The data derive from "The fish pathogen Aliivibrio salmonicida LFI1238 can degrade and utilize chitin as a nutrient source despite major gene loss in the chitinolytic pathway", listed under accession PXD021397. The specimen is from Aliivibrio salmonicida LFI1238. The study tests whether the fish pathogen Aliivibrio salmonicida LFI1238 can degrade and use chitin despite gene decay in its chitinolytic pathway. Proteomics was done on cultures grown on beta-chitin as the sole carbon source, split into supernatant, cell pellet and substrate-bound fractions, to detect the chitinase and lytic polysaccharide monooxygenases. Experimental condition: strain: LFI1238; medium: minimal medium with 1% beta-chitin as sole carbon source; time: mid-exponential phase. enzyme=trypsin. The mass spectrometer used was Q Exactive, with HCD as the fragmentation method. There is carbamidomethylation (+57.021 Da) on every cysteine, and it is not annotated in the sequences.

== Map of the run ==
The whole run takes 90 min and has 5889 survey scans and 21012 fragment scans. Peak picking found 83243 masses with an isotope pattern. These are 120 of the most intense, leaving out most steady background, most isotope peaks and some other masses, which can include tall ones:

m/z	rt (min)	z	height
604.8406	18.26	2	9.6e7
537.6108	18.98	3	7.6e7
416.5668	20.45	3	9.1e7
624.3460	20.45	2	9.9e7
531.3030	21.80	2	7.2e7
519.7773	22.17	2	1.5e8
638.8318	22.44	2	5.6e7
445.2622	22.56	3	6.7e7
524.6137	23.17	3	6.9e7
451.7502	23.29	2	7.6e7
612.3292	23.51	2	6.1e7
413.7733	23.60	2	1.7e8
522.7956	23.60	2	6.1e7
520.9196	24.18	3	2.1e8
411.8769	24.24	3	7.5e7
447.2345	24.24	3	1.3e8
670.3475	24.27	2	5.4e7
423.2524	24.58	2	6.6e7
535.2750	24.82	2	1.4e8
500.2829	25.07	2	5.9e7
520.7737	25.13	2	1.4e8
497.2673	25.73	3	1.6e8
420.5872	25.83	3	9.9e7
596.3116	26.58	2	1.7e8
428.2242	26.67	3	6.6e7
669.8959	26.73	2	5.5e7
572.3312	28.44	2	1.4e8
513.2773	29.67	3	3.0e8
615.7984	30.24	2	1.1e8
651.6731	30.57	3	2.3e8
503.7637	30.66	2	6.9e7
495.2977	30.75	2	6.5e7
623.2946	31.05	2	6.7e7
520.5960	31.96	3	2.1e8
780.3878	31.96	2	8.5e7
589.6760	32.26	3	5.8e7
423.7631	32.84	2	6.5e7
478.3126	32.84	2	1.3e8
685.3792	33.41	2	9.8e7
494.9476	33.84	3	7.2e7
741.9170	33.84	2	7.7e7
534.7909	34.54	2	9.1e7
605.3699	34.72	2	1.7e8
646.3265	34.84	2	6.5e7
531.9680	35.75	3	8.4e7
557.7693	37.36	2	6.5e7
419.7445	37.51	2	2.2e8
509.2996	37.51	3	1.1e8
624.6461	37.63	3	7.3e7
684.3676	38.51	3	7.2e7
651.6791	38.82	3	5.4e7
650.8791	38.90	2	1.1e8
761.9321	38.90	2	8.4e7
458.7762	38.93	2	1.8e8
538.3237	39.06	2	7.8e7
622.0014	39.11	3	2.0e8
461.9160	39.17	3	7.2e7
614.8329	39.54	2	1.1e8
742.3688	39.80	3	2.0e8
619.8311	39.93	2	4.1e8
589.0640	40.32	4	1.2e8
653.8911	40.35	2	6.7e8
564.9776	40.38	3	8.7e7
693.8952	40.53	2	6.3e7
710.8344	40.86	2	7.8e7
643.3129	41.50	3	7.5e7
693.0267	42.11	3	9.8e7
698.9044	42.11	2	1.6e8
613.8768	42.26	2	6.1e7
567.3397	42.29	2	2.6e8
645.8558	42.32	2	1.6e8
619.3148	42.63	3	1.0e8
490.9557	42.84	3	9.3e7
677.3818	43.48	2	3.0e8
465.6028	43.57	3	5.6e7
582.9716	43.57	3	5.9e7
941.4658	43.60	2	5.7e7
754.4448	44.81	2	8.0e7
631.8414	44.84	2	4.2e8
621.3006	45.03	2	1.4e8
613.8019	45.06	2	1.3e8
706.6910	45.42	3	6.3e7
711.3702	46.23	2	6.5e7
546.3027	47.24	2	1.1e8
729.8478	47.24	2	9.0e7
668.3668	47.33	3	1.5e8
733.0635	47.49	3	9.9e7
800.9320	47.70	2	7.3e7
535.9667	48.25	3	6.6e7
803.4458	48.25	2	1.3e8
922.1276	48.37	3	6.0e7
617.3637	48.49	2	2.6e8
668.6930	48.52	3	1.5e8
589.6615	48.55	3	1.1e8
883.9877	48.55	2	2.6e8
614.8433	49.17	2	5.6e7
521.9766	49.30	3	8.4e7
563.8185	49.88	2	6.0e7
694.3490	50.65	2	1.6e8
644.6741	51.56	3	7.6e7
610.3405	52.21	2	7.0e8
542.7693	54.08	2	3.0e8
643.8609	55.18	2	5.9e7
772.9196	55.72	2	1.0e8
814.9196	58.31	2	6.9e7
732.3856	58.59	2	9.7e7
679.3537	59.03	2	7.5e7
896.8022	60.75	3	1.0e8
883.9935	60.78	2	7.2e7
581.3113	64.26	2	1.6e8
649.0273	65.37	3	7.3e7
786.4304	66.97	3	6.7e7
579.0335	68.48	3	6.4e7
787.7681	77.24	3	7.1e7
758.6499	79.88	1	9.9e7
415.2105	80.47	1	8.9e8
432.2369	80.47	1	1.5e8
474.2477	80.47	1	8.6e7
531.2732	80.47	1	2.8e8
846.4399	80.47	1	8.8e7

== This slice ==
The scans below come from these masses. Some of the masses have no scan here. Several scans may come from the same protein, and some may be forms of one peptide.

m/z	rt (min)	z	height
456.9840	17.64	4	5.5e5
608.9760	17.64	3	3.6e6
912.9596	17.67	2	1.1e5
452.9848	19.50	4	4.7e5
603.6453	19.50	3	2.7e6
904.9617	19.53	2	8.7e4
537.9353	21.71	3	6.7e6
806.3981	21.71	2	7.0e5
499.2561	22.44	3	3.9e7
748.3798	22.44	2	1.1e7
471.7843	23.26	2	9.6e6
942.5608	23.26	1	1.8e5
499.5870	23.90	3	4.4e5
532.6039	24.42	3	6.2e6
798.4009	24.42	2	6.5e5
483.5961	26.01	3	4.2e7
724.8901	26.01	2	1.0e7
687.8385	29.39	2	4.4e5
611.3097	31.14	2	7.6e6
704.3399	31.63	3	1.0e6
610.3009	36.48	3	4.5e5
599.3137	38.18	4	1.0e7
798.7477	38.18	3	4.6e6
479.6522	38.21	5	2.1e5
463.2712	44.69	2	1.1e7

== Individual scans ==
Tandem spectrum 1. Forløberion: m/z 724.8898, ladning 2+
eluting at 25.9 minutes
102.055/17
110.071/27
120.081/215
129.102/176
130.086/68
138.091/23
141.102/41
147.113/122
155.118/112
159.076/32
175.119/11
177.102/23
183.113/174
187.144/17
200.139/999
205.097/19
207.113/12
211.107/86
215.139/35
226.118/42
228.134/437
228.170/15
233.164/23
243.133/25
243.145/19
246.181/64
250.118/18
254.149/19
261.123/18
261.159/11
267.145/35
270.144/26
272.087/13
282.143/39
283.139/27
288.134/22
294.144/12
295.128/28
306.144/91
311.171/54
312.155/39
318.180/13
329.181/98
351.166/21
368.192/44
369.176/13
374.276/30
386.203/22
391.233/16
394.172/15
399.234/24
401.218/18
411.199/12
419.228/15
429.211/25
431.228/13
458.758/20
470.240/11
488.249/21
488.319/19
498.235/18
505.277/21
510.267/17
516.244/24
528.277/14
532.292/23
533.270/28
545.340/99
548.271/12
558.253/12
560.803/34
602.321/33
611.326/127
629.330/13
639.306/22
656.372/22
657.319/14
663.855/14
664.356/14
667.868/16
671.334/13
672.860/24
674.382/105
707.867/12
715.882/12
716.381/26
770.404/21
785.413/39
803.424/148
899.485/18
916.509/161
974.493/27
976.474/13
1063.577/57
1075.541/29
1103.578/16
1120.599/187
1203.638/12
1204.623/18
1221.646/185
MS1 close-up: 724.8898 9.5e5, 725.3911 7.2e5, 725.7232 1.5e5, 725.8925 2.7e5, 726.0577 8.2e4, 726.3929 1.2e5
Matched peaks: y1 at 147.113, y2 at 246.181, y3 at 374.276, y4 at 488.319, y5 at 545.340, y6 at 674.382, y7 at 803.424, y8 at 916.509, y8++ at 458.758, y9 at 1063.577, y9++ at 532.292, y10 at 1120.599, y10++ at 560.803, y11 at 1221.646, y11++ at 611.326, y12++ at 667.868, b2 at 228.134, b3 at 329.181, b4 at 386.203, b5 at 533.270, y1-H2O at 129.102, y1-NH3 at 130.086, y2-H2O at 228.170, y6-H2O at 656.372, y7-H2O at 785.413, y8-NH3 at 899.485, y10-NH3 at 1103.578, y11-H2O at 1203.638, y11-NH3 at 1204.623, y11-H2O++ at 602.321, b2-NH3 at 211.107, b3-H2O at 311.171, b3-NH3 at 312.155, b4-H2O at 368.192, b4-NH3 at 369.176, b5-NH3 at 516.244, b6-NH3 at 629.330, a2 at 200.139, a5 at 505.277, precursor-H2O++ at 715.882, precursor-NH3++ at 716.381, TG internal at 159.076, GF-CO internal at 177.102, LT-CO internal at 187.144, GF internal at 205.097, LT internal at 215.139, FL-CO internal at 233.164, LE internal at 243.133, NK internal at 243.145, FL internal at 261.159, TGF-H2O internal at 288.134, TGF internal at 306.144, GFL internal at 318.180, GNKV internal at 399.234, LTGF internal at 419.228, EGNK internal at 429.211, immonium E at 102.055, immonium F at 120.081
Matches: {"NLTGFLEEGNKVK": "99%"}

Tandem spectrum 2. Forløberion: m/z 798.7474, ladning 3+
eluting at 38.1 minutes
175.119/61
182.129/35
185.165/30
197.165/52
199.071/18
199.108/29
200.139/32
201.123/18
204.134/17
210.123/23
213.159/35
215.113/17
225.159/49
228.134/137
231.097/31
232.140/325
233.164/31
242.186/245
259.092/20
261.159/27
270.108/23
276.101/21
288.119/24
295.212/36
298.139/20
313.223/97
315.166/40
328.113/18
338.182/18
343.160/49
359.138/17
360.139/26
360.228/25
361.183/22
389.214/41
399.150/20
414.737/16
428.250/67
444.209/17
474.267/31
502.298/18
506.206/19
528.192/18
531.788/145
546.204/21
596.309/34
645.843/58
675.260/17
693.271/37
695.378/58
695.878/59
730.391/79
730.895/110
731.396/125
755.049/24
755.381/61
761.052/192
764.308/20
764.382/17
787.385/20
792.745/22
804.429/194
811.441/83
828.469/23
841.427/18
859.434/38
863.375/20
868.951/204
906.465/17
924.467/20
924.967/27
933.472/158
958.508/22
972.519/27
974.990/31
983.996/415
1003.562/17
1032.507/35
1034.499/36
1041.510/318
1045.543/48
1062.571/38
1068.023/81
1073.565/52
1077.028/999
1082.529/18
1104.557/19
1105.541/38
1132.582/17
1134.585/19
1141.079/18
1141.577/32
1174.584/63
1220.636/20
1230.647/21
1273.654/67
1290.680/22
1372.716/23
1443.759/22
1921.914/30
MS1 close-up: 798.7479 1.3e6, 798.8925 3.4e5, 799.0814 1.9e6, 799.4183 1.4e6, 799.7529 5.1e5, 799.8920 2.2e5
Matched peaks: y1 at 175.119, y2 at 232.140, y3 at 361.183, y4 at 474.267, y7 at 828.469, y7++ at 414.737, y9 at 1062.571, y9++ at 531.788, y10++ at 596.309, y11 at 1290.680, y11++ at 645.843, y12++ at 695.378, y13++ at 730.895, y14++ at 804.429, y15++ at 868.951, y16++ at 933.472, y17++ at 983.996, y18++ at 1041.510, y19++ at 1077.028, y20++ at 1141.079, y20+++ at 761.052, b2 at 242.186, b3 at 313.223, b4 at 428.250, b7 at 787.385, b10 at 1104.557, y2-NH3 at 215.113, y7-NH3 at 811.441, y8-NH3 at 958.508, y9-NH3 at 1045.543, y10-NH3 at 1174.584, y11-NH3 at 1273.654, y12-NH3 at 1372.716, y13-NH3 at 1443.759, y16-H2O++ at 924.467, y16-NH3++ at 924.967, y17-H2O++ at 974.990, y18-H2O++ at 1032.507, y19-H2O++ at 1068.023, b2-NH3 at 225.159, b3-H2O at 295.212, precursor-H2O+++ at 792.745, PT internal at 199.108, KA internal at 200.139, TE internal at 231.097, EE internal at 259.092, ADT-H2O internal at 270.108, ADT internal at 288.119, KAD internal at 315.166, TEE internal at 360.139, y12++ M+1 at 695.878, y13++ M+1 at 731.396, y20++ M+1 at 1141.577
Matches: {"LKADTEEFAVVESFPTRIEGR": "99%"}

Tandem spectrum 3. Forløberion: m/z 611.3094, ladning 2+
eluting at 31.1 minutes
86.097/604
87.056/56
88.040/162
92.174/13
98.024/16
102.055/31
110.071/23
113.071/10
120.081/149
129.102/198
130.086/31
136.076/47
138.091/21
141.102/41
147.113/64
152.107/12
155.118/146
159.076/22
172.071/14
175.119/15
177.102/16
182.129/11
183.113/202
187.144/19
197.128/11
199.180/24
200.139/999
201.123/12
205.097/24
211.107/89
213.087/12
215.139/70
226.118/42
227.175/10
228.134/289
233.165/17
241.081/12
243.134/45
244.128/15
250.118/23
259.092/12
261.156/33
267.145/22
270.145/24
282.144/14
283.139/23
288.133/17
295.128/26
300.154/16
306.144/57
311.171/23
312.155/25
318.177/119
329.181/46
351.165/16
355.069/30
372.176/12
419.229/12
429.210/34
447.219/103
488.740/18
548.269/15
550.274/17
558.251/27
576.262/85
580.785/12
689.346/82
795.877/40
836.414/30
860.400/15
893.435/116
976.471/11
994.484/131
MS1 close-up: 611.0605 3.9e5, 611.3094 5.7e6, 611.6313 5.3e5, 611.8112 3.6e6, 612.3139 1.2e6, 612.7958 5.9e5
Against scan 1, this peptide measures about 227.16 Da lighter. Shared peaks include that scan's b2, b3 and y1. Shifted by that mass: that scan's y4 to 261.156 (y2 here), y5 to 318.177 (y3 here), y6 to 447.219 (y4 here), y7 to 576.262 (y5 here), y8 to 689.346 (y6 here).
Matched peaks: y1 at 147.113, y2 at 261.156, y3 at 318.177, y4 at 447.219, y5 at 576.262, y6 at 689.346, y7 at 836.414, y8 at 893.435, y9 at 994.484, b2 at 228.134, b3 at 329.181, y1-H2O at 129.102, y1-NH3 at 130.086, y2-NH3 at 244.128, y4-H2O at 429.210, y5-H2O at 558.251, y9-H2O at 976.471, y9-H2O++ at 488.740, b2-NH3 at 211.107, b3-H2O at 311.171, b3-NH3 at 312.155, a1 at 87.056, a2 at 200.139, TG internal at 159.076, GN internal at 172.071, GF-CO internal at 177.102, LT-CO internal at 187.144, LT-H2O internal at 197.128, GF internal at 205.097, LT internal at 215.139, EE-H2O internal at 241.081, LE internal at 243.134, EE internal at 259.092, TGF-H2O internal at 288.133, TGF internal at 306.144, LEE internal at 372.176, LTGF internal at 419.229, immonium L/I at 86.097, immonium E at 102.055, immonium F at 120.081
Matches: {"NLTGFLEEGNK": "99%"}

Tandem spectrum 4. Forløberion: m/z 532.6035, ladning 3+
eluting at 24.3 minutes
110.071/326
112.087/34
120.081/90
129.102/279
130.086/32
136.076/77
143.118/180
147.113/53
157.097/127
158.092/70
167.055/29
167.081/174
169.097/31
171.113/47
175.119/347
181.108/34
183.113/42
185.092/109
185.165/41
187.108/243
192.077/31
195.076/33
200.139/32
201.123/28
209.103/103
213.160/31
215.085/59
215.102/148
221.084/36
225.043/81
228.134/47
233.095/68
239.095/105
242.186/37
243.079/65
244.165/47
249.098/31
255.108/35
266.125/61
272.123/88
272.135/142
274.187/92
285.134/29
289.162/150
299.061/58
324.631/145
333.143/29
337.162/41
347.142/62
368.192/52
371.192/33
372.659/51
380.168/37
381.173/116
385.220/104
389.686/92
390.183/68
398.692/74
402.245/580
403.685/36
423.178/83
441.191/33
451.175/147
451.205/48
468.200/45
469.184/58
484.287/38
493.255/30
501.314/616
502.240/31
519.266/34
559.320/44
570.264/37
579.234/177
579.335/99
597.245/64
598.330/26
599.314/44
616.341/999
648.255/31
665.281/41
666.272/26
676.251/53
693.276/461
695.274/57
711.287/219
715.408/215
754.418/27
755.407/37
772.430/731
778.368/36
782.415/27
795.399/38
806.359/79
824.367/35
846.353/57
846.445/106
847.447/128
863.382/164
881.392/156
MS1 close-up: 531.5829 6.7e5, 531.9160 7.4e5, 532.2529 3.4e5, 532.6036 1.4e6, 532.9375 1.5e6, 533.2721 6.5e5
Matched peaks: y1 at 175.119, y2 at 289.162, y3 at 402.245, y4 at 501.314, y5 at 616.341, y6 at 715.408, y7 at 772.430, b4 at 469.184, b5 at 597.245, b6 at 711.287, b7 at 824.367, b8 at 881.392, y1-NH3 at 158.092, y2-NH3 at 272.135, y3-NH3 at 385.220, y4-NH3 at 484.287, y5-H2O at 598.330, y5-NH3 at 599.314, y7-H2O at 754.418, y7-NH3 at 755.407, b2-H2O at 243.079, b4-H2O at 451.175, b5-H2O at 579.234, b6-H2O at 693.276, b6-H2O++ at 347.142, b7-H2O at 806.359, b7-H2O++ at 403.685, b8-H2O at 863.382, a2 at 233.095, a4 at 441.191, GV-CO internal at 129.102, IG-CO internal at 143.118, GV internal at 157.097, IG internal at 171.113, AH-CO internal at 181.108, VL-CO internal at 185.165, VD-CO internal at 187.108, NI-CO internal at 200.139, AH internal at 209.103, VL internal at 213.160, VD internal at 215.102, NI internal at 228.134, HQ internal at 266.125, GVD internal at 272.123, AHQ internal at 337.162, GVDV internal at 371.192, HQN internal at 380.168, AHQN internal at 451.205, MAHQ internal at 468.200, HQNI internal at 493.255, immonium H at 110.071, immonium R-NH3 at 112.087
Matches: {"EMAHQNIGVDVLNR": "99%"}

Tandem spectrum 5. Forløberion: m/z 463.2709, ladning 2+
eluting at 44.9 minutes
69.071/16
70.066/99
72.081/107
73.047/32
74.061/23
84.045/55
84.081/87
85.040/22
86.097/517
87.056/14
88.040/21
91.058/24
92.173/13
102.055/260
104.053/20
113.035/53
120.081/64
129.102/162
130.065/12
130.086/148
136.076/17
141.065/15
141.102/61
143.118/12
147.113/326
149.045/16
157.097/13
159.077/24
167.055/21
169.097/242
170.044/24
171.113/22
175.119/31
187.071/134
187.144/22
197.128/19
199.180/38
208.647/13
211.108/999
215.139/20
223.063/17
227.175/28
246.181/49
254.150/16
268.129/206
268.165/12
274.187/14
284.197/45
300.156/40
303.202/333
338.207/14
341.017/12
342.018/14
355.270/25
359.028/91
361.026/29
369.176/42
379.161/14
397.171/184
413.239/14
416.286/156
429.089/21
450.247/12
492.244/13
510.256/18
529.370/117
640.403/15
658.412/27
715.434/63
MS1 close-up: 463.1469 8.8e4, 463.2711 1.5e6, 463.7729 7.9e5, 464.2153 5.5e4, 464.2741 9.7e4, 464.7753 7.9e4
Matched peaks: y1 at 147.113, y2 at 246.181, y3 at 303.202, y4 at 416.286, y4++ at 208.647, y5 at 529.370, y6 at 658.412, y7 at 715.434, b2 at 211.108, b3 at 268.129, b4 at 397.171, b5 at 510.256, y1-H2O at 129.102, y1-NH3 at 130.086, y6-H2O at 640.403, b4-H2O at 379.161, b5-H2O at 492.244, a4 at 369.176, IG-CO internal at 143.118, GV internal at 157.097, GE-CO internal at 159.077, IG internal at 171.113, GE internal at 187.071, II-CO internal at 199.180, II internal at 227.175, IIG internal at 284.197, GEI internal at 300.156, GEII internal at 413.239, immonium V at 72.081, immonium E-H2O at 84.045, immonium K-NH3 at 84.081, immonium L/I at 86.097, immonium E at 102.055
Matches: {"LN[Ammonia-loss]GEIIGVK": "75%", "something else": "25%"}

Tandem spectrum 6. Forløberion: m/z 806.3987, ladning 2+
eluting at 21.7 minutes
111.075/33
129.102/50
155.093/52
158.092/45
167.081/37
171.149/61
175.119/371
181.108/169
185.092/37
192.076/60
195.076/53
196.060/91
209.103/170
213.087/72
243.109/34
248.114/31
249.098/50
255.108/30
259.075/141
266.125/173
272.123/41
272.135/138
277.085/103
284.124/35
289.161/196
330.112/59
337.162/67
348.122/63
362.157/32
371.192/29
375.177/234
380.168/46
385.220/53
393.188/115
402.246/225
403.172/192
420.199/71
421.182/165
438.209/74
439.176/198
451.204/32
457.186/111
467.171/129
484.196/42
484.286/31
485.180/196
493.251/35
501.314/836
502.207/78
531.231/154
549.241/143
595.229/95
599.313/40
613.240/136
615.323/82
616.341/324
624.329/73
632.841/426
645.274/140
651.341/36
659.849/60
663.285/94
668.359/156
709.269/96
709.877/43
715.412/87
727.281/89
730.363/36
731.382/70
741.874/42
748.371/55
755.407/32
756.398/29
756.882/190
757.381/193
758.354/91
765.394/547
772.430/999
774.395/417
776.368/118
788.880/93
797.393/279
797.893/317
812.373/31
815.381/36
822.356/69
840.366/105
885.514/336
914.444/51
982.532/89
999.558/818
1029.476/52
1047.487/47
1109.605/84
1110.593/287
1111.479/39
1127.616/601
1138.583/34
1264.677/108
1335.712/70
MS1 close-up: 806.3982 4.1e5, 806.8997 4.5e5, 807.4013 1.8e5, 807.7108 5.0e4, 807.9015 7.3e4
Against scan 4, the neutral mass is about 15.99 Da heavier. Shared peaks include scan 4's y1, y2, y3, y4, y5, y6 and y7. Shifted by that mass: scan 4's b4 to 485.180, b5 to 613.240, b6 to 727.281, b7 to 840.366.
Matched peaks: y1 at 175.119, y2 at 289.161, y3 at 402.246, y4 at 501.314, y5 at 616.341, y6 at 715.412, y7 at 772.430, y8 at 885.514, y9 at 999.558, y10 at 1127.616, y11 at 1264.677, y11++ at 632.841, y12 at 1335.712, y12++ at 668.359, y13++ at 741.874, b2 at 277.085, b3 at 348.122, b4 at 485.180, b5 at 613.240, b6 at 727.281, b7 at 840.366, b10 at 1111.479, y1-NH3 at 158.092, y2-NH3 at 272.135, y3-NH3 at 385.220, y4-NH3 at 484.286, y5-NH3 at 599.313, y7-NH3 at 755.407, y9-NH3 at 982.532, y10-H2O at 1109.605, y10-NH3 at 1110.593, y11-NH3++ at 624.329, y12-NH3++ at 659.849, y13-CH4SO++ at 709.877, b2-CH4SO at 213.087, b2-H2O at 259.075, b3-CH4SO at 284.124, b3-H2O at 330.112, b4-CH4SO at 421.182, b4-H2O at 467.171, b5-CH4SO at 549.241, b5-H2O at 595.229, b6-CH4SO at 663.285, b6-H2O at 709.269, b7-CH4SO at 776.368, b7-H2O at 822.356, b10-CH4SO at 1047.487, a4 at 457.186, a7 at 812.373, precursor-CH4SO++ at 774.395, precursor-H2O++ at 797.393, AH-CO internal at 181.108, AH internal at 209.103, QN internal at 243.109, HQ internal at 266.125, GVD internal at 272.123, AHQ internal at 337.162, GVDV internal at 371.192, HQN internal at 380.168, AHQN internal at 451.204, M[Oxidation]AHQ internal at 484.196, HQNI internal at 493.251, precursor-H2O++ M+1 at 797.893
Matches: {"EM[Oxidation]AHQNIGVDVLNR": "99%"}

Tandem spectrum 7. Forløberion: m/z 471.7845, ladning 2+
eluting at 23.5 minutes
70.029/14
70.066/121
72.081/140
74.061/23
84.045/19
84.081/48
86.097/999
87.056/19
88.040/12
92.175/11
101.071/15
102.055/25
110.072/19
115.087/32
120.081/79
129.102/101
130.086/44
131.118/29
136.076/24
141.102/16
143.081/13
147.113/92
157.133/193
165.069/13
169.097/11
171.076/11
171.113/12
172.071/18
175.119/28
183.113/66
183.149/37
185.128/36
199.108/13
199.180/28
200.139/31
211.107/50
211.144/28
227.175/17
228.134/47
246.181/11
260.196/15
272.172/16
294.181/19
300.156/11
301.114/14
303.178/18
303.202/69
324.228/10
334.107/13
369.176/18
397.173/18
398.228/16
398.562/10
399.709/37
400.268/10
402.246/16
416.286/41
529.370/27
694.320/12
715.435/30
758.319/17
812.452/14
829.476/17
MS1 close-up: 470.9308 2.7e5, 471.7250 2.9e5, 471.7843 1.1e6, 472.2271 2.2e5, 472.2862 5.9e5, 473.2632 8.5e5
Matched peaks: y1 at 147.113, y2 at 246.181, y3 at 303.202, y4 at 416.286, y5 at 529.370, y7 at 715.435, y8 at 829.476, b2 at 228.134, y1-H2O at 129.102, y1-NH3 at 130.086, y8-NH3 at 812.452, b2-NH3 at 211.107, b4-NH3 at 397.173, a2 at 200.139, IG internal at 171.113, NG internal at 172.071, II-CO internal at 199.180, II internal at 227.175, GEI internal at 300.156, NGE internal at 301.114, immonium V at 72.081, immonium E-H2O at 84.045, immonium K-NH3 at 84.081, immonium L/I at 86.097, immonium N at 87.056, immonium E at 102.055
Matches: {"LNGEIIGVK": "99%"}

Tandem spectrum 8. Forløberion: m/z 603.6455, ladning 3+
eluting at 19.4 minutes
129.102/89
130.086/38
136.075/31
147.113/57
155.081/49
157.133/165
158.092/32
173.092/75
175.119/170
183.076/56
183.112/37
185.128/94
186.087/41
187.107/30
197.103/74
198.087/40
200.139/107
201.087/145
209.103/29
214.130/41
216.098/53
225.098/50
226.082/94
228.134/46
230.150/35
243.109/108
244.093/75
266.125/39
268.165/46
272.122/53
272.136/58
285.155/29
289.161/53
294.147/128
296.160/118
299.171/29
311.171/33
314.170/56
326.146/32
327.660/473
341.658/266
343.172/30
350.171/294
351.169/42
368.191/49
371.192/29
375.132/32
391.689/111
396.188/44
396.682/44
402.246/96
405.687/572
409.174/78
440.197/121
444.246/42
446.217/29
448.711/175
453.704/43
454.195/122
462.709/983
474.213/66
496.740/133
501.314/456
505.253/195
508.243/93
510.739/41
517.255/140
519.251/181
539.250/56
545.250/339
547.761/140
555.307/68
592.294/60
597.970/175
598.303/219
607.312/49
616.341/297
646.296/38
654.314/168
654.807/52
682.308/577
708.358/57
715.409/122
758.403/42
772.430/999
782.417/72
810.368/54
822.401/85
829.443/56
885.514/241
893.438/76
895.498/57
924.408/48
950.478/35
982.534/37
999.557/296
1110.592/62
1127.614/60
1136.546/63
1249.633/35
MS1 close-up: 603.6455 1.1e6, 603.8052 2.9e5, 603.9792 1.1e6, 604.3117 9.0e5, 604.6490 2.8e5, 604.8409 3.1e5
Compared with scan 4, the neutral mass is about 213.13 Da heavier. Recurring here: that scan's y1, y2, y3, y4, y5, y6 and y7. Shifted by that mass: scan 4's b4 to 682.308 (b6 here), b5 to 810.368 (b7 here), b6 to 924.408 (b8 here).
Matched peaks: y1 at 175.119, y2 at 289.161, y3 at 402.246, y4 at 501.314, y5 at 616.341, y6 at 715.409, y7 at 772.430, y8 at 885.514, y9 at 999.557, y10 at 1127.614, b2 at 214.130, b3 at 343.172, b4 at 474.213, b5 at 545.250, b6 at 682.308, b6++ at 341.658, b7 at 810.368, b7++ at 405.687, b8 at 924.408, b8++ at 462.709, b9++ at 519.251, b10++ at 547.761, b12++ at 654.807, y1-NH3 at 158.092, y2-NH3 at 272.136, y9-NH3 at 982.534, y10-NH3 at 1110.592, y10-H2O++ at 555.307, b2-NH3 at 197.103, b3-NH3 at 326.146, b7-H2O++ at 396.682, b8-H2O++ at 453.704, b8-NH3++ at 454.195, b9-NH3++ at 510.739, b10-NH3++ at 539.250, b12-NH3++ at 646.296, a4 at 446.217, a5 at 517.255, a6 at 654.314, precursor-NH3+++ at 597.970, NI-CO internal at 200.139, AH internal at 209.103, NI internal at 228.134, QN internal at 243.109, HQ internal at 266.125, GVD internal at 272.122, NIG internal at 285.155, VDV internal at 314.170, GVDV internal at 371.192, precursor-NH3+++ M+1 at 598.303
Matches: {"GREMAHQNIGVDVLNR": "99%"}

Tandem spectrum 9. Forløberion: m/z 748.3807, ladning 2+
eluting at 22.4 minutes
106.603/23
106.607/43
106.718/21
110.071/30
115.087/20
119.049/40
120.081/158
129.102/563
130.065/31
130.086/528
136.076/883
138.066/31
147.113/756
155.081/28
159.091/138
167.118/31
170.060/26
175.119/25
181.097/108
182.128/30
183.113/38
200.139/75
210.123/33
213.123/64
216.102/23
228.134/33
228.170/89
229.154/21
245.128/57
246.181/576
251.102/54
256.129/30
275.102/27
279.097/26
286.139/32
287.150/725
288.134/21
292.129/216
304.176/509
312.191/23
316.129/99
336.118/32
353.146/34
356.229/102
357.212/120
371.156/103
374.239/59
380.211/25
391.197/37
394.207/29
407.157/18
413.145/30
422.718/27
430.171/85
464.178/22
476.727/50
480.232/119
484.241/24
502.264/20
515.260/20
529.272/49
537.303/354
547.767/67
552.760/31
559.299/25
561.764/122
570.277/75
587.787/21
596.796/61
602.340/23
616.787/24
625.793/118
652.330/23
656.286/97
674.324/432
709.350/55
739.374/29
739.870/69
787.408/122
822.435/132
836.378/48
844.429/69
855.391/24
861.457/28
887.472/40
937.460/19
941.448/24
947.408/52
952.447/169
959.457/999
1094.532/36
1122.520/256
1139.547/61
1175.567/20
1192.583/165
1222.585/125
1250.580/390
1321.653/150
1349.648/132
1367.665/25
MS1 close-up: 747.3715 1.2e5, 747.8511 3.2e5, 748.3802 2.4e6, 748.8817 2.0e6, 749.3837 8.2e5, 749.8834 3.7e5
Matched peaks: y1 at 147.113, y2 at 246.181, y3 at 374.239, y4 at 537.303, y5 at 652.330, y6 at 709.350, y7 at 822.435, y8 at 937.460, y11 at 1192.583, y11++ at 596.796, b2 at 304.176, b5 at 559.299, b6 at 674.324, b7 at 787.408, b7++ at 394.207, b8 at 844.429, b8++ at 422.718, b9 at 959.457, b9++ at 480.232, b10 at 1122.520, b10++ at 561.764, b11 at 1250.580, b11++ at 625.793, b12 at 1349.648, y1-H2O at 129.102, y1-NH3 at 130.086, y2-H2O at 228.170, y2-NH3 at 229.154, y3-H2O at 356.229, y3-NH3 at 357.212, y11-NH3 at 1175.567, y11-H2O++ at 587.787, b2-NH3 at 287.150, b9-H2O at 941.448, b10-H2O++ at 552.760, b11-H2O++ at 616.787, a10 at 1094.532, a11 at 1222.585, a12 at 1321.653, precursor-H2O++ at 739.374, precursor-NH3++ at 739.870, PG internal at 155.081, QV-CO internal at 200.139, QV internal at 228.134, DY-CO internal at 251.102, PGT internal at 256.129, DY internal at 279.097, DIG internal at 286.139, YQ internal at 292.129, GDY internal at 336.118, PGTD internal at 371.156, YQV internal at 391.197, DYQ internal at 407.157, GDYQ internal at 464.178, PGTDI internal at 484.241, immonium F at 120.081, immonium Y at 136.076
Matches: {"FRPGTDIGDYQVK": "99%"}

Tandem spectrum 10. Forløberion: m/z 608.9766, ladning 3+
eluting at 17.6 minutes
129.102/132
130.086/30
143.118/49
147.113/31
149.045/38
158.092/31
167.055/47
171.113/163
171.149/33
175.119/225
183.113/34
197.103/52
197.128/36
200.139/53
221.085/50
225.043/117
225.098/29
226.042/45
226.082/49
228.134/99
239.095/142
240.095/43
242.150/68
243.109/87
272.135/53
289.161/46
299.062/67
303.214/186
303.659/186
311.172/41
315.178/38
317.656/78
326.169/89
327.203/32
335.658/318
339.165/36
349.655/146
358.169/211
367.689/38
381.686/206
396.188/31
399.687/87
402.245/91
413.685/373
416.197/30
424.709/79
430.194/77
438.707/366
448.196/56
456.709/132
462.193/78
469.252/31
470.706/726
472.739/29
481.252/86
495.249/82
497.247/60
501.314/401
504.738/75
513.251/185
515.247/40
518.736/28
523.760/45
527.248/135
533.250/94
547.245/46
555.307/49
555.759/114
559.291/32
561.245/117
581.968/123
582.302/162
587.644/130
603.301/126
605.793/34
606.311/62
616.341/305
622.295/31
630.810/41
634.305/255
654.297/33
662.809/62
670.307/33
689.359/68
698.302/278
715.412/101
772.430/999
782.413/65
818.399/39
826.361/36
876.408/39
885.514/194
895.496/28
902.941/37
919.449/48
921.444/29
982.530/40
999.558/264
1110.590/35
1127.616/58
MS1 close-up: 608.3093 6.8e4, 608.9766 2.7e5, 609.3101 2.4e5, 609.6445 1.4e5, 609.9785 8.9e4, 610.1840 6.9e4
Relative to scan 8, this peptide measures about 15.99 Da heavier. The peaks in common include scan 8's y3, y4, y5, y6, y7, y8, y9 and y10. Shifted by that mass, divided by the ion's charge: that scan's b5 to 561.245, b6 to 698.302, b6++ to 349.655, b7 to 826.361, b7++ to 413.685.
Matched peaks: y1 at 175.119, y2 at 289.161, y3 at 402.245, y4 at 501.314, y5 at 616.341, y6 at 715.412, y7 at 772.430, y8 at 885.514, y9 at 999.558, y10 at 1127.616, b5 at 561.245, b6 at 698.302, b6++ at 349.655, b7 at 826.361, b7++ at 413.685, b8++ at 470.706, b9++ at 527.248, b10++ at 555.759, b12++ at 662.809, y1-NH3 at 158.092, y2-NH3 at 272.135, y9-NH3 at 982.530, y10-NH3 at 1110.590, y10-H2O++ at 555.307, b2-NH3 at 197.103, b5-CH4SO at 497.247, b6-CH4SO at 634.305, b8-CH4SO at 876.408, b8-NH3++ at 462.193, b9-NH3++ at 518.736, b10-NH3++ at 547.245, b12-NH3++ at 654.297, a3 at 315.178, a5 at 533.250, a6 at 670.307, precursor-CH4SO+++ at 587.644, precursor-NH3+++ at 603.301, IG-CO internal at 143.118, IG internal at 171.113, NI-CO internal at 200.139, NI internal at 228.134, QN internal at 243.109, VLN internal at 327.203
Matches: {"GREM[Oxidation]AHQNIGVDVLNR": "99%"}

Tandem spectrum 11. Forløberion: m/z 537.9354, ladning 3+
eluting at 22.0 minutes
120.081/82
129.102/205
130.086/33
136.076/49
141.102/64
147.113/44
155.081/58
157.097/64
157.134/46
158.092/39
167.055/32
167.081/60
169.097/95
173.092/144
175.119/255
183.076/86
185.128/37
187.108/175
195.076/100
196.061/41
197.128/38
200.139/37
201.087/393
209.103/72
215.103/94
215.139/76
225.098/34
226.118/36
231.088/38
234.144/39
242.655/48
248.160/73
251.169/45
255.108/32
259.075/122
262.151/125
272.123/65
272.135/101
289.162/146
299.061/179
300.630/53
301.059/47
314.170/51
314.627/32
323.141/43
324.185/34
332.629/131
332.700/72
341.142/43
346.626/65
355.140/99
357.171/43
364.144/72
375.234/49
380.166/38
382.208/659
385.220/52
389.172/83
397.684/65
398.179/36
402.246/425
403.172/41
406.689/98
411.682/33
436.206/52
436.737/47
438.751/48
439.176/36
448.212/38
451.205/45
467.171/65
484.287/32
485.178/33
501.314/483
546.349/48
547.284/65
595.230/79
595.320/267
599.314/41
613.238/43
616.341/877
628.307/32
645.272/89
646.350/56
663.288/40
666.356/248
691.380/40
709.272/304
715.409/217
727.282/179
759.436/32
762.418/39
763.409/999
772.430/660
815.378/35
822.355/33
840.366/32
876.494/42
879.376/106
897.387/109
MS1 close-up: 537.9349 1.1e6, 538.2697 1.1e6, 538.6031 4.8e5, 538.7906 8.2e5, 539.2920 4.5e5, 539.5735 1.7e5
The same neutral mass as scan 6, in a different charge state and at about the same time. Shared peaks include that scan's b7, y1, y2, y3, y4, y5, y6 and y7.
Matched peaks: y1 at 175.119, y2 at 289.162, y3 at 402.246, y4 at 501.314, y5 at 616.341, y6 at 715.409, y7 at 772.430, b4 at 485.178, b5 at 613.238, b6 at 727.282, b6++ at 364.144, b7 at 840.366, b8 at 897.387, y1-NH3 at 158.092, y2-NH3 at 272.135, y3-NH3 at 385.220, y4-NH3 at 484.287, y5-NH3 at 599.314, b2-H2O at 259.075, b4-H2O at 467.171, b5-H2O at 595.230, b6-CH4SO at 663.288, b6-H2O at 709.272, b6-H2O++ at 355.140, b7-H2O at 822.355, b7-H2O++ at 411.682, b8-H2O at 879.376, GV-CO internal at 129.102, GV internal at 157.097, VD-CO internal at 187.108, AH internal at 209.103, VD internal at 215.103, GVD internal at 272.123, VDV internal at 314.170, HQN internal at 380.166, AHQN internal at 451.205
Matches: {"EM[Oxidation]AHQNIGVDVLNR": "99%"}

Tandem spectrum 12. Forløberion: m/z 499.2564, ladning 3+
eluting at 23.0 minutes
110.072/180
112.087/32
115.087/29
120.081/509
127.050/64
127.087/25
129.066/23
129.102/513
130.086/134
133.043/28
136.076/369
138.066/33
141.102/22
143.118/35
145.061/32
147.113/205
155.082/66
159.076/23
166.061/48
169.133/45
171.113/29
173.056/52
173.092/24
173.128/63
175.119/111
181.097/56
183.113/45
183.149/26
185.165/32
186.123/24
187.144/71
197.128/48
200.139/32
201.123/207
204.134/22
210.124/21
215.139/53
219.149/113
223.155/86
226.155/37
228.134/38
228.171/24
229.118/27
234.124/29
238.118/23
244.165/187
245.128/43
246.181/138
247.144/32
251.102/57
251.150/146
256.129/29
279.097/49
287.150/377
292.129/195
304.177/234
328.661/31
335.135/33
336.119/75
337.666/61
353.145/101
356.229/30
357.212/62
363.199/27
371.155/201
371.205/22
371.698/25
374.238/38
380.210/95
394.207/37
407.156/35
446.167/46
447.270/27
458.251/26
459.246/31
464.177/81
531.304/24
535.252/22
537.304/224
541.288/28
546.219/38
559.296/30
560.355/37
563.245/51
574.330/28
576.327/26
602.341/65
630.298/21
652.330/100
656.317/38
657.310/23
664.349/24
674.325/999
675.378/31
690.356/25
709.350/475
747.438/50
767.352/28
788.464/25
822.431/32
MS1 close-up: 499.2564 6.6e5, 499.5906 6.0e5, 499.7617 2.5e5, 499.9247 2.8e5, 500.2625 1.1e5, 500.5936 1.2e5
Same neutral mass as scan 9, at another charge. Recurring here: that scan's b7++, y1, y2, y3, y4, y5, y6 and y7.
Matched peaks: y1 at 147.113, y2 at 246.181, y3 at 374.238, y4 at 537.304, y5 at 652.330, y6 at 709.350, y7 at 822.431, b2 at 304.177, b4 at 458.251, b5 at 559.296, b6 at 674.325, b6++ at 337.666, b7++ at 394.207, y1-H2O at 129.102, y1-NH3 at 130.086, y2-H2O at 228.171, y3-H2O at 356.229, y3-NH3 at 357.212, b2-NH3 at 287.150, b5-H2O at 541.288, b6-H2O at 656.317, b6-H2O++ at 328.661, a5 at 531.304, PG-CO internal at 127.087, IG-CO internal at 143.118, GD-CO internal at 145.061, PG internal at 155.082, GT internal at 159.076, IG internal at 171.113, GD internal at 173.056, QV-CO internal at 200.139, DI-CO internal at 201.123, QV internal at 228.134, DI internal at 229.118, PGT-H2O internal at 238.118, DY-CO internal at 251.102, PGT internal at 256.129, DY internal at 279.097, YQ internal at 292.129, GDY internal at 336.119, PGTD internal at 371.155, DYQ internal at 407.156, GDYQ internal at 464.177, immonium R-NH3 at 112.087, immonium F at 120.081, immonium Y at 136.076
Matches: {"FRPGTDIGDYQVK": "99%"}

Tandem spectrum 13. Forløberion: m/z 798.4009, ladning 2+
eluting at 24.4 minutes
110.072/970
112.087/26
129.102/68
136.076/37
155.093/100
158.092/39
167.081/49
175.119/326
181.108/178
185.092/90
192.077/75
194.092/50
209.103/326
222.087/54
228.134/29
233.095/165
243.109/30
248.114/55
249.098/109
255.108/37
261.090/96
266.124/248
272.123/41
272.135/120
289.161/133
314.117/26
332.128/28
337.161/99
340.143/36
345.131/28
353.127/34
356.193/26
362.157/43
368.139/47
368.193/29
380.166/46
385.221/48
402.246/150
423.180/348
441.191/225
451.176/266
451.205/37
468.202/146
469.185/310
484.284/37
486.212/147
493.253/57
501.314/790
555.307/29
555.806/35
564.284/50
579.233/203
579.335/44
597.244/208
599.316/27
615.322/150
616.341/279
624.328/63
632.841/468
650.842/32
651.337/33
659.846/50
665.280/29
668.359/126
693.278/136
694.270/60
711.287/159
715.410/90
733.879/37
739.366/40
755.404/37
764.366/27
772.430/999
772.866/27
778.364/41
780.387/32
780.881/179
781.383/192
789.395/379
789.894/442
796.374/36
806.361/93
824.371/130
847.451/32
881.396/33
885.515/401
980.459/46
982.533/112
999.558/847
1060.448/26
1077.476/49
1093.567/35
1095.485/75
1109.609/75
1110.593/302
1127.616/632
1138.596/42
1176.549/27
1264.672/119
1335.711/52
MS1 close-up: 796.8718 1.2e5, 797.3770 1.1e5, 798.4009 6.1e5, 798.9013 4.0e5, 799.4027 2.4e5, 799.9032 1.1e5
The same neutral mass as scan 4, in a different charge state and at about the same time. The peaks in common include that scan's b8, y1, y2, y3, y4, y5, y6 and y7.
Matched peaks: y1 at 175.119, y2 at 289.161, y3 at 402.246, y4 at 501.314, y5 at 616.341, y6 at 715.410, y7 at 772.430, y8 at 885.515, y9 at 999.558, y10 at 1127.616, y11 at 1264.672, y11++ at 632.841, y12 at 1335.711, y12++ at 668.359, y13++ at 733.879, b2 at 261.090, b3 at 332.128, b4 at 469.185, b5 at 597.244, b6 at 711.287, b7 at 824.371, b8 at 881.396, b9 at 980.459, b10 at 1095.485, y1-NH3 at 158.092, y2-NH3 at 272.135, y3-NH3 at 385.221, y4-NH3 at 484.284, y5-NH3 at 599.316, y7-NH3 at 755.404, y9-NH3 at 982.533, y10-H2O at 1109.609, y10-NH3 at 1110.593, y10-H2O++ at 555.307, y11-NH3++ at 624.328, y12-NH3++ at 659.846, b3-H2O at 314.117, b4-H2O at 451.176, b5-H2O at 579.233, b6-H2O at 693.278, b7-H2O at 806.361, b10-H2O at 1077.476, b11-H2O at 1176.549, a2 at 233.095, a4 at 441.191, a7 at 796.374, precursor-H2O++ at 789.395, precursor-NH3++ at 789.894, AH-CO internal at 181.108, AH internal at 209.103, NI internal at 228.134, QN internal at 243.109, HQ internal at 266.124, GVD internal at 272.123, AHQ internal at 337.161, MAH internal at 340.143, QNI internal at 356.193, HQN internal at 380.166, AHQN internal at 451.205, MAHQ internal at 468.202, HQNI internal at 493.253, immonium H at 110.072, immonium R-NH3 at 112.087, y10-H2O++ M+1 at 555.806
Matches: {"EMAHQNIGVDVLNR": "99%"}

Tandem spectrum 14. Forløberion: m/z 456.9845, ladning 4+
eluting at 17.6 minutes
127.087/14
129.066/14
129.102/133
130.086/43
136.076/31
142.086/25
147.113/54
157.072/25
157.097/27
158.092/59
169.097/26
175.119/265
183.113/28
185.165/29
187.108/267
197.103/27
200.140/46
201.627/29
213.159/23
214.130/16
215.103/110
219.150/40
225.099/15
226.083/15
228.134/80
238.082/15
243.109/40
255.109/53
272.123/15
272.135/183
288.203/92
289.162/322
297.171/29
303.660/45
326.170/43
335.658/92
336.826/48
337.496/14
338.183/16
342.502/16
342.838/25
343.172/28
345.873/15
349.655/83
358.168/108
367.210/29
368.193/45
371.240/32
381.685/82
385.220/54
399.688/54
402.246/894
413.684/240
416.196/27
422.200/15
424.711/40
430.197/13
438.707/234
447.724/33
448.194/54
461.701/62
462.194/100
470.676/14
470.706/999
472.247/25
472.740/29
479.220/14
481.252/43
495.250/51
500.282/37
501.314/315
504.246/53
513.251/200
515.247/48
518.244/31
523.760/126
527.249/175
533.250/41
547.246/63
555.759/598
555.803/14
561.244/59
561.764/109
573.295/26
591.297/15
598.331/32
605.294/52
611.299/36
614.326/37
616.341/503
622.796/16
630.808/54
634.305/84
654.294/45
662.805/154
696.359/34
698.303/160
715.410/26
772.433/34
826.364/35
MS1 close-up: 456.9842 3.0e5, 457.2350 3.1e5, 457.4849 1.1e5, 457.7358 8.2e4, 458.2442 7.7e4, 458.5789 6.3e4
Same neutral mass as scan 10, at another charge and at about the same time. The peaks in common include that scan's b12++, y1, y2, y3, y4, y5, y6 and y7.
Matched peaks: y1 at 175.119, y2 at 289.162, y3 at 402.246, y3++ at 201.627, y4 at 501.314, y5 at 616.341, y6 at 715.410, y7 at 772.433, y9++ at 500.282, b2 at 214.130, b3 at 343.172, b5 at 561.244, b6 at 698.303, b6++ at 349.655, b7 at 826.364, b7++ at 413.684, b8++ at 470.706, b9++ at 527.249, b10++ at 555.759, b11++ at 605.294, b12++ at 662.805, y1-NH3 at 158.092, y2-NH3 at 272.135, y3-NH3 at 385.220, y5-H2O at 598.331, y10-NH3++ at 555.803, b2-NH3 at 197.103, b5-H2O++ at 272.123, b6-CH4SO at 634.305, b8-H2O++ at 461.701, b8-NH3++ at 462.194, b9-H2O++ at 518.244, b10-NH3++ at 547.246, b12-NH3++ at 654.294, a5 at 533.250, GV-CO internal at 129.102, GV internal at 157.097, VL-CO internal at 185.165, VD-CO internal at 187.108, NI-CO internal at 200.140, VL internal at 213.159, VD internal at 215.103, NI internal at 228.134, QN internal at 243.109
Matches: {"GREM[Oxidation]AHQNIGVDVLNR": "99%"}

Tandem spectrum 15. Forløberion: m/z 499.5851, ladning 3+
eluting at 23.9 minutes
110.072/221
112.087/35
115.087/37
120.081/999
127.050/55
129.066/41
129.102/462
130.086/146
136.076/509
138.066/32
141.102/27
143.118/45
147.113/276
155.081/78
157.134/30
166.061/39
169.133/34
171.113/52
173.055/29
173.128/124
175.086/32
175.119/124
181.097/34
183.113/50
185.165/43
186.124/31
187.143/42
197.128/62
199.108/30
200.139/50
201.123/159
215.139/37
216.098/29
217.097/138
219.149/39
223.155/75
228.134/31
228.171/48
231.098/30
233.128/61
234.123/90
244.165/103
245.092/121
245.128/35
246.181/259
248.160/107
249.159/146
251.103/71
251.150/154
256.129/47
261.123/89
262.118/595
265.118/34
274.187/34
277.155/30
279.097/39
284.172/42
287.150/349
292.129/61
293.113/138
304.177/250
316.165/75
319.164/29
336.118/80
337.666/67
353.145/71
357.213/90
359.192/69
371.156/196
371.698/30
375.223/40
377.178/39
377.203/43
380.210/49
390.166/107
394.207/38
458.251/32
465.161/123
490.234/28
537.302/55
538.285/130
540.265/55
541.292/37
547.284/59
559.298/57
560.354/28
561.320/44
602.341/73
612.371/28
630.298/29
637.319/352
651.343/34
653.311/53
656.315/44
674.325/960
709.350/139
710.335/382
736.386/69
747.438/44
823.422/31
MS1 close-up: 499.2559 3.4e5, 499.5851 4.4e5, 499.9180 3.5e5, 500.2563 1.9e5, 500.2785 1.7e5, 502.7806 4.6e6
Relative to scan 12, the neutral mass is about 0.99 Da heavier. Recurring here: scan 12's b2, b4, b5, b6, b6++, b7++, y1 and y2. Shifted by that mass: that scan's y3 to 375.223, y4 to 538.285, y5 to 653.311, y6 to 710.335, y7 to 823.422.
Matched peaks: y1 at 147.113, y2 at 246.181, y3 at 375.223, y4 at 538.285, y5 at 653.311, y6 at 710.335, y7 at 823.422, b2 at 304.177, b4 at 458.251, b5 at 559.298, b6 at 674.325, b6++ at 337.666, b7++ at 394.207, y1-H2O at 129.102, y1-NH3 at 130.086, y2-H2O at 228.171, y3-H2O at 357.213, b2-NH3 at 287.150, b5-H2O at 541.292, b6-H2O at 656.315, IG-CO internal at 143.118, PG internal at 155.081, IG internal at 171.113, GD internal at 173.055, DY-CO internal at 251.103, PGT internal at 256.129, YQ[Deamidated]-CO internal at 265.118, DY internal at 279.097, YQ[Deamidated] internal at 293.113, GDY internal at 336.118, PGTD internal at 371.156, GDYQ[Deamidated] internal at 465.161, immonium R-NH3 at 112.087, immonium F at 120.081, immonium Y at 136.076
Matches: {"FRPGTDIGDYQ[Deamidated]VK": "99%"}

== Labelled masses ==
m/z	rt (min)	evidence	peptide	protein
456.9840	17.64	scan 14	GREM[Oxidation]AHQNIGVDVLNR	infC
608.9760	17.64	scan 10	GREM[Oxidation]AHQNIGVDVLNR	infC
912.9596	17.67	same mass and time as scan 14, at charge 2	GREM[Oxidation]AHQNIGVDVLNR	infC
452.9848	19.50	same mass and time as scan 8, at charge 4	GREMAHQNIGVDVLNR	infC
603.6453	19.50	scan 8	GREMAHQNIGVDVLNR	infC
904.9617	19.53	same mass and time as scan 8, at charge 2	GREMAHQNIGVDVLNR	infC
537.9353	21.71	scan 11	EM[Oxidation]AHQNIGVDVLNR	infC
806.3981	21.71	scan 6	EM[Oxidation]AHQNIGVDVLNR	infC
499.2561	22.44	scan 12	FRPGTDIGDYQVK	infC
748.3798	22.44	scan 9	FRPGTDIGDYQVK	infC
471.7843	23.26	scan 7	LNGEIIGVK	infC
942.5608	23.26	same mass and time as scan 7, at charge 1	LNGEIIGVK	infC
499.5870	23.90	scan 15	FRPGTDIGDYQ[Deamidated]VK	infC
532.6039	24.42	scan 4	EMAHQNIGVDVLNR	infC
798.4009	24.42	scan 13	EMAHQNIGVDVLNR	infC
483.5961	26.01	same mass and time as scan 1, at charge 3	NLTGFLEEGNKVK	infC
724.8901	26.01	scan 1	NLTGFLEEGNKVK	infC
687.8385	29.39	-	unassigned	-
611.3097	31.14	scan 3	NLTGFLEEGNK	infC
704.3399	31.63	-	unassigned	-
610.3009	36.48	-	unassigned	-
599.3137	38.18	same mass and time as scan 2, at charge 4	LKADTEEFAVVESFPTRIEGR	infC
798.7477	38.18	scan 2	LKADTEEFAVVESFPTRIEGR	infC
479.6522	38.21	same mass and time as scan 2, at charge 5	LKADTEEFAVVESFPTRIEGR	infC
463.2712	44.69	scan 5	LN[Ammonia-loss]GEIIGVK (uncertain)	infC, if the peptide is right

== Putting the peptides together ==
- Scans 1, 2, 3, 4, 6, 7, 8, 9, 10, 11, 12, 13, 14 and 15: 7 peptides of Translation initiation factor IF-3 (infC, B6EN33). These scans cover residues 18-26, 102-114, 117-129 and 136-172 of its 183 residues. Scan 5 may belong here too.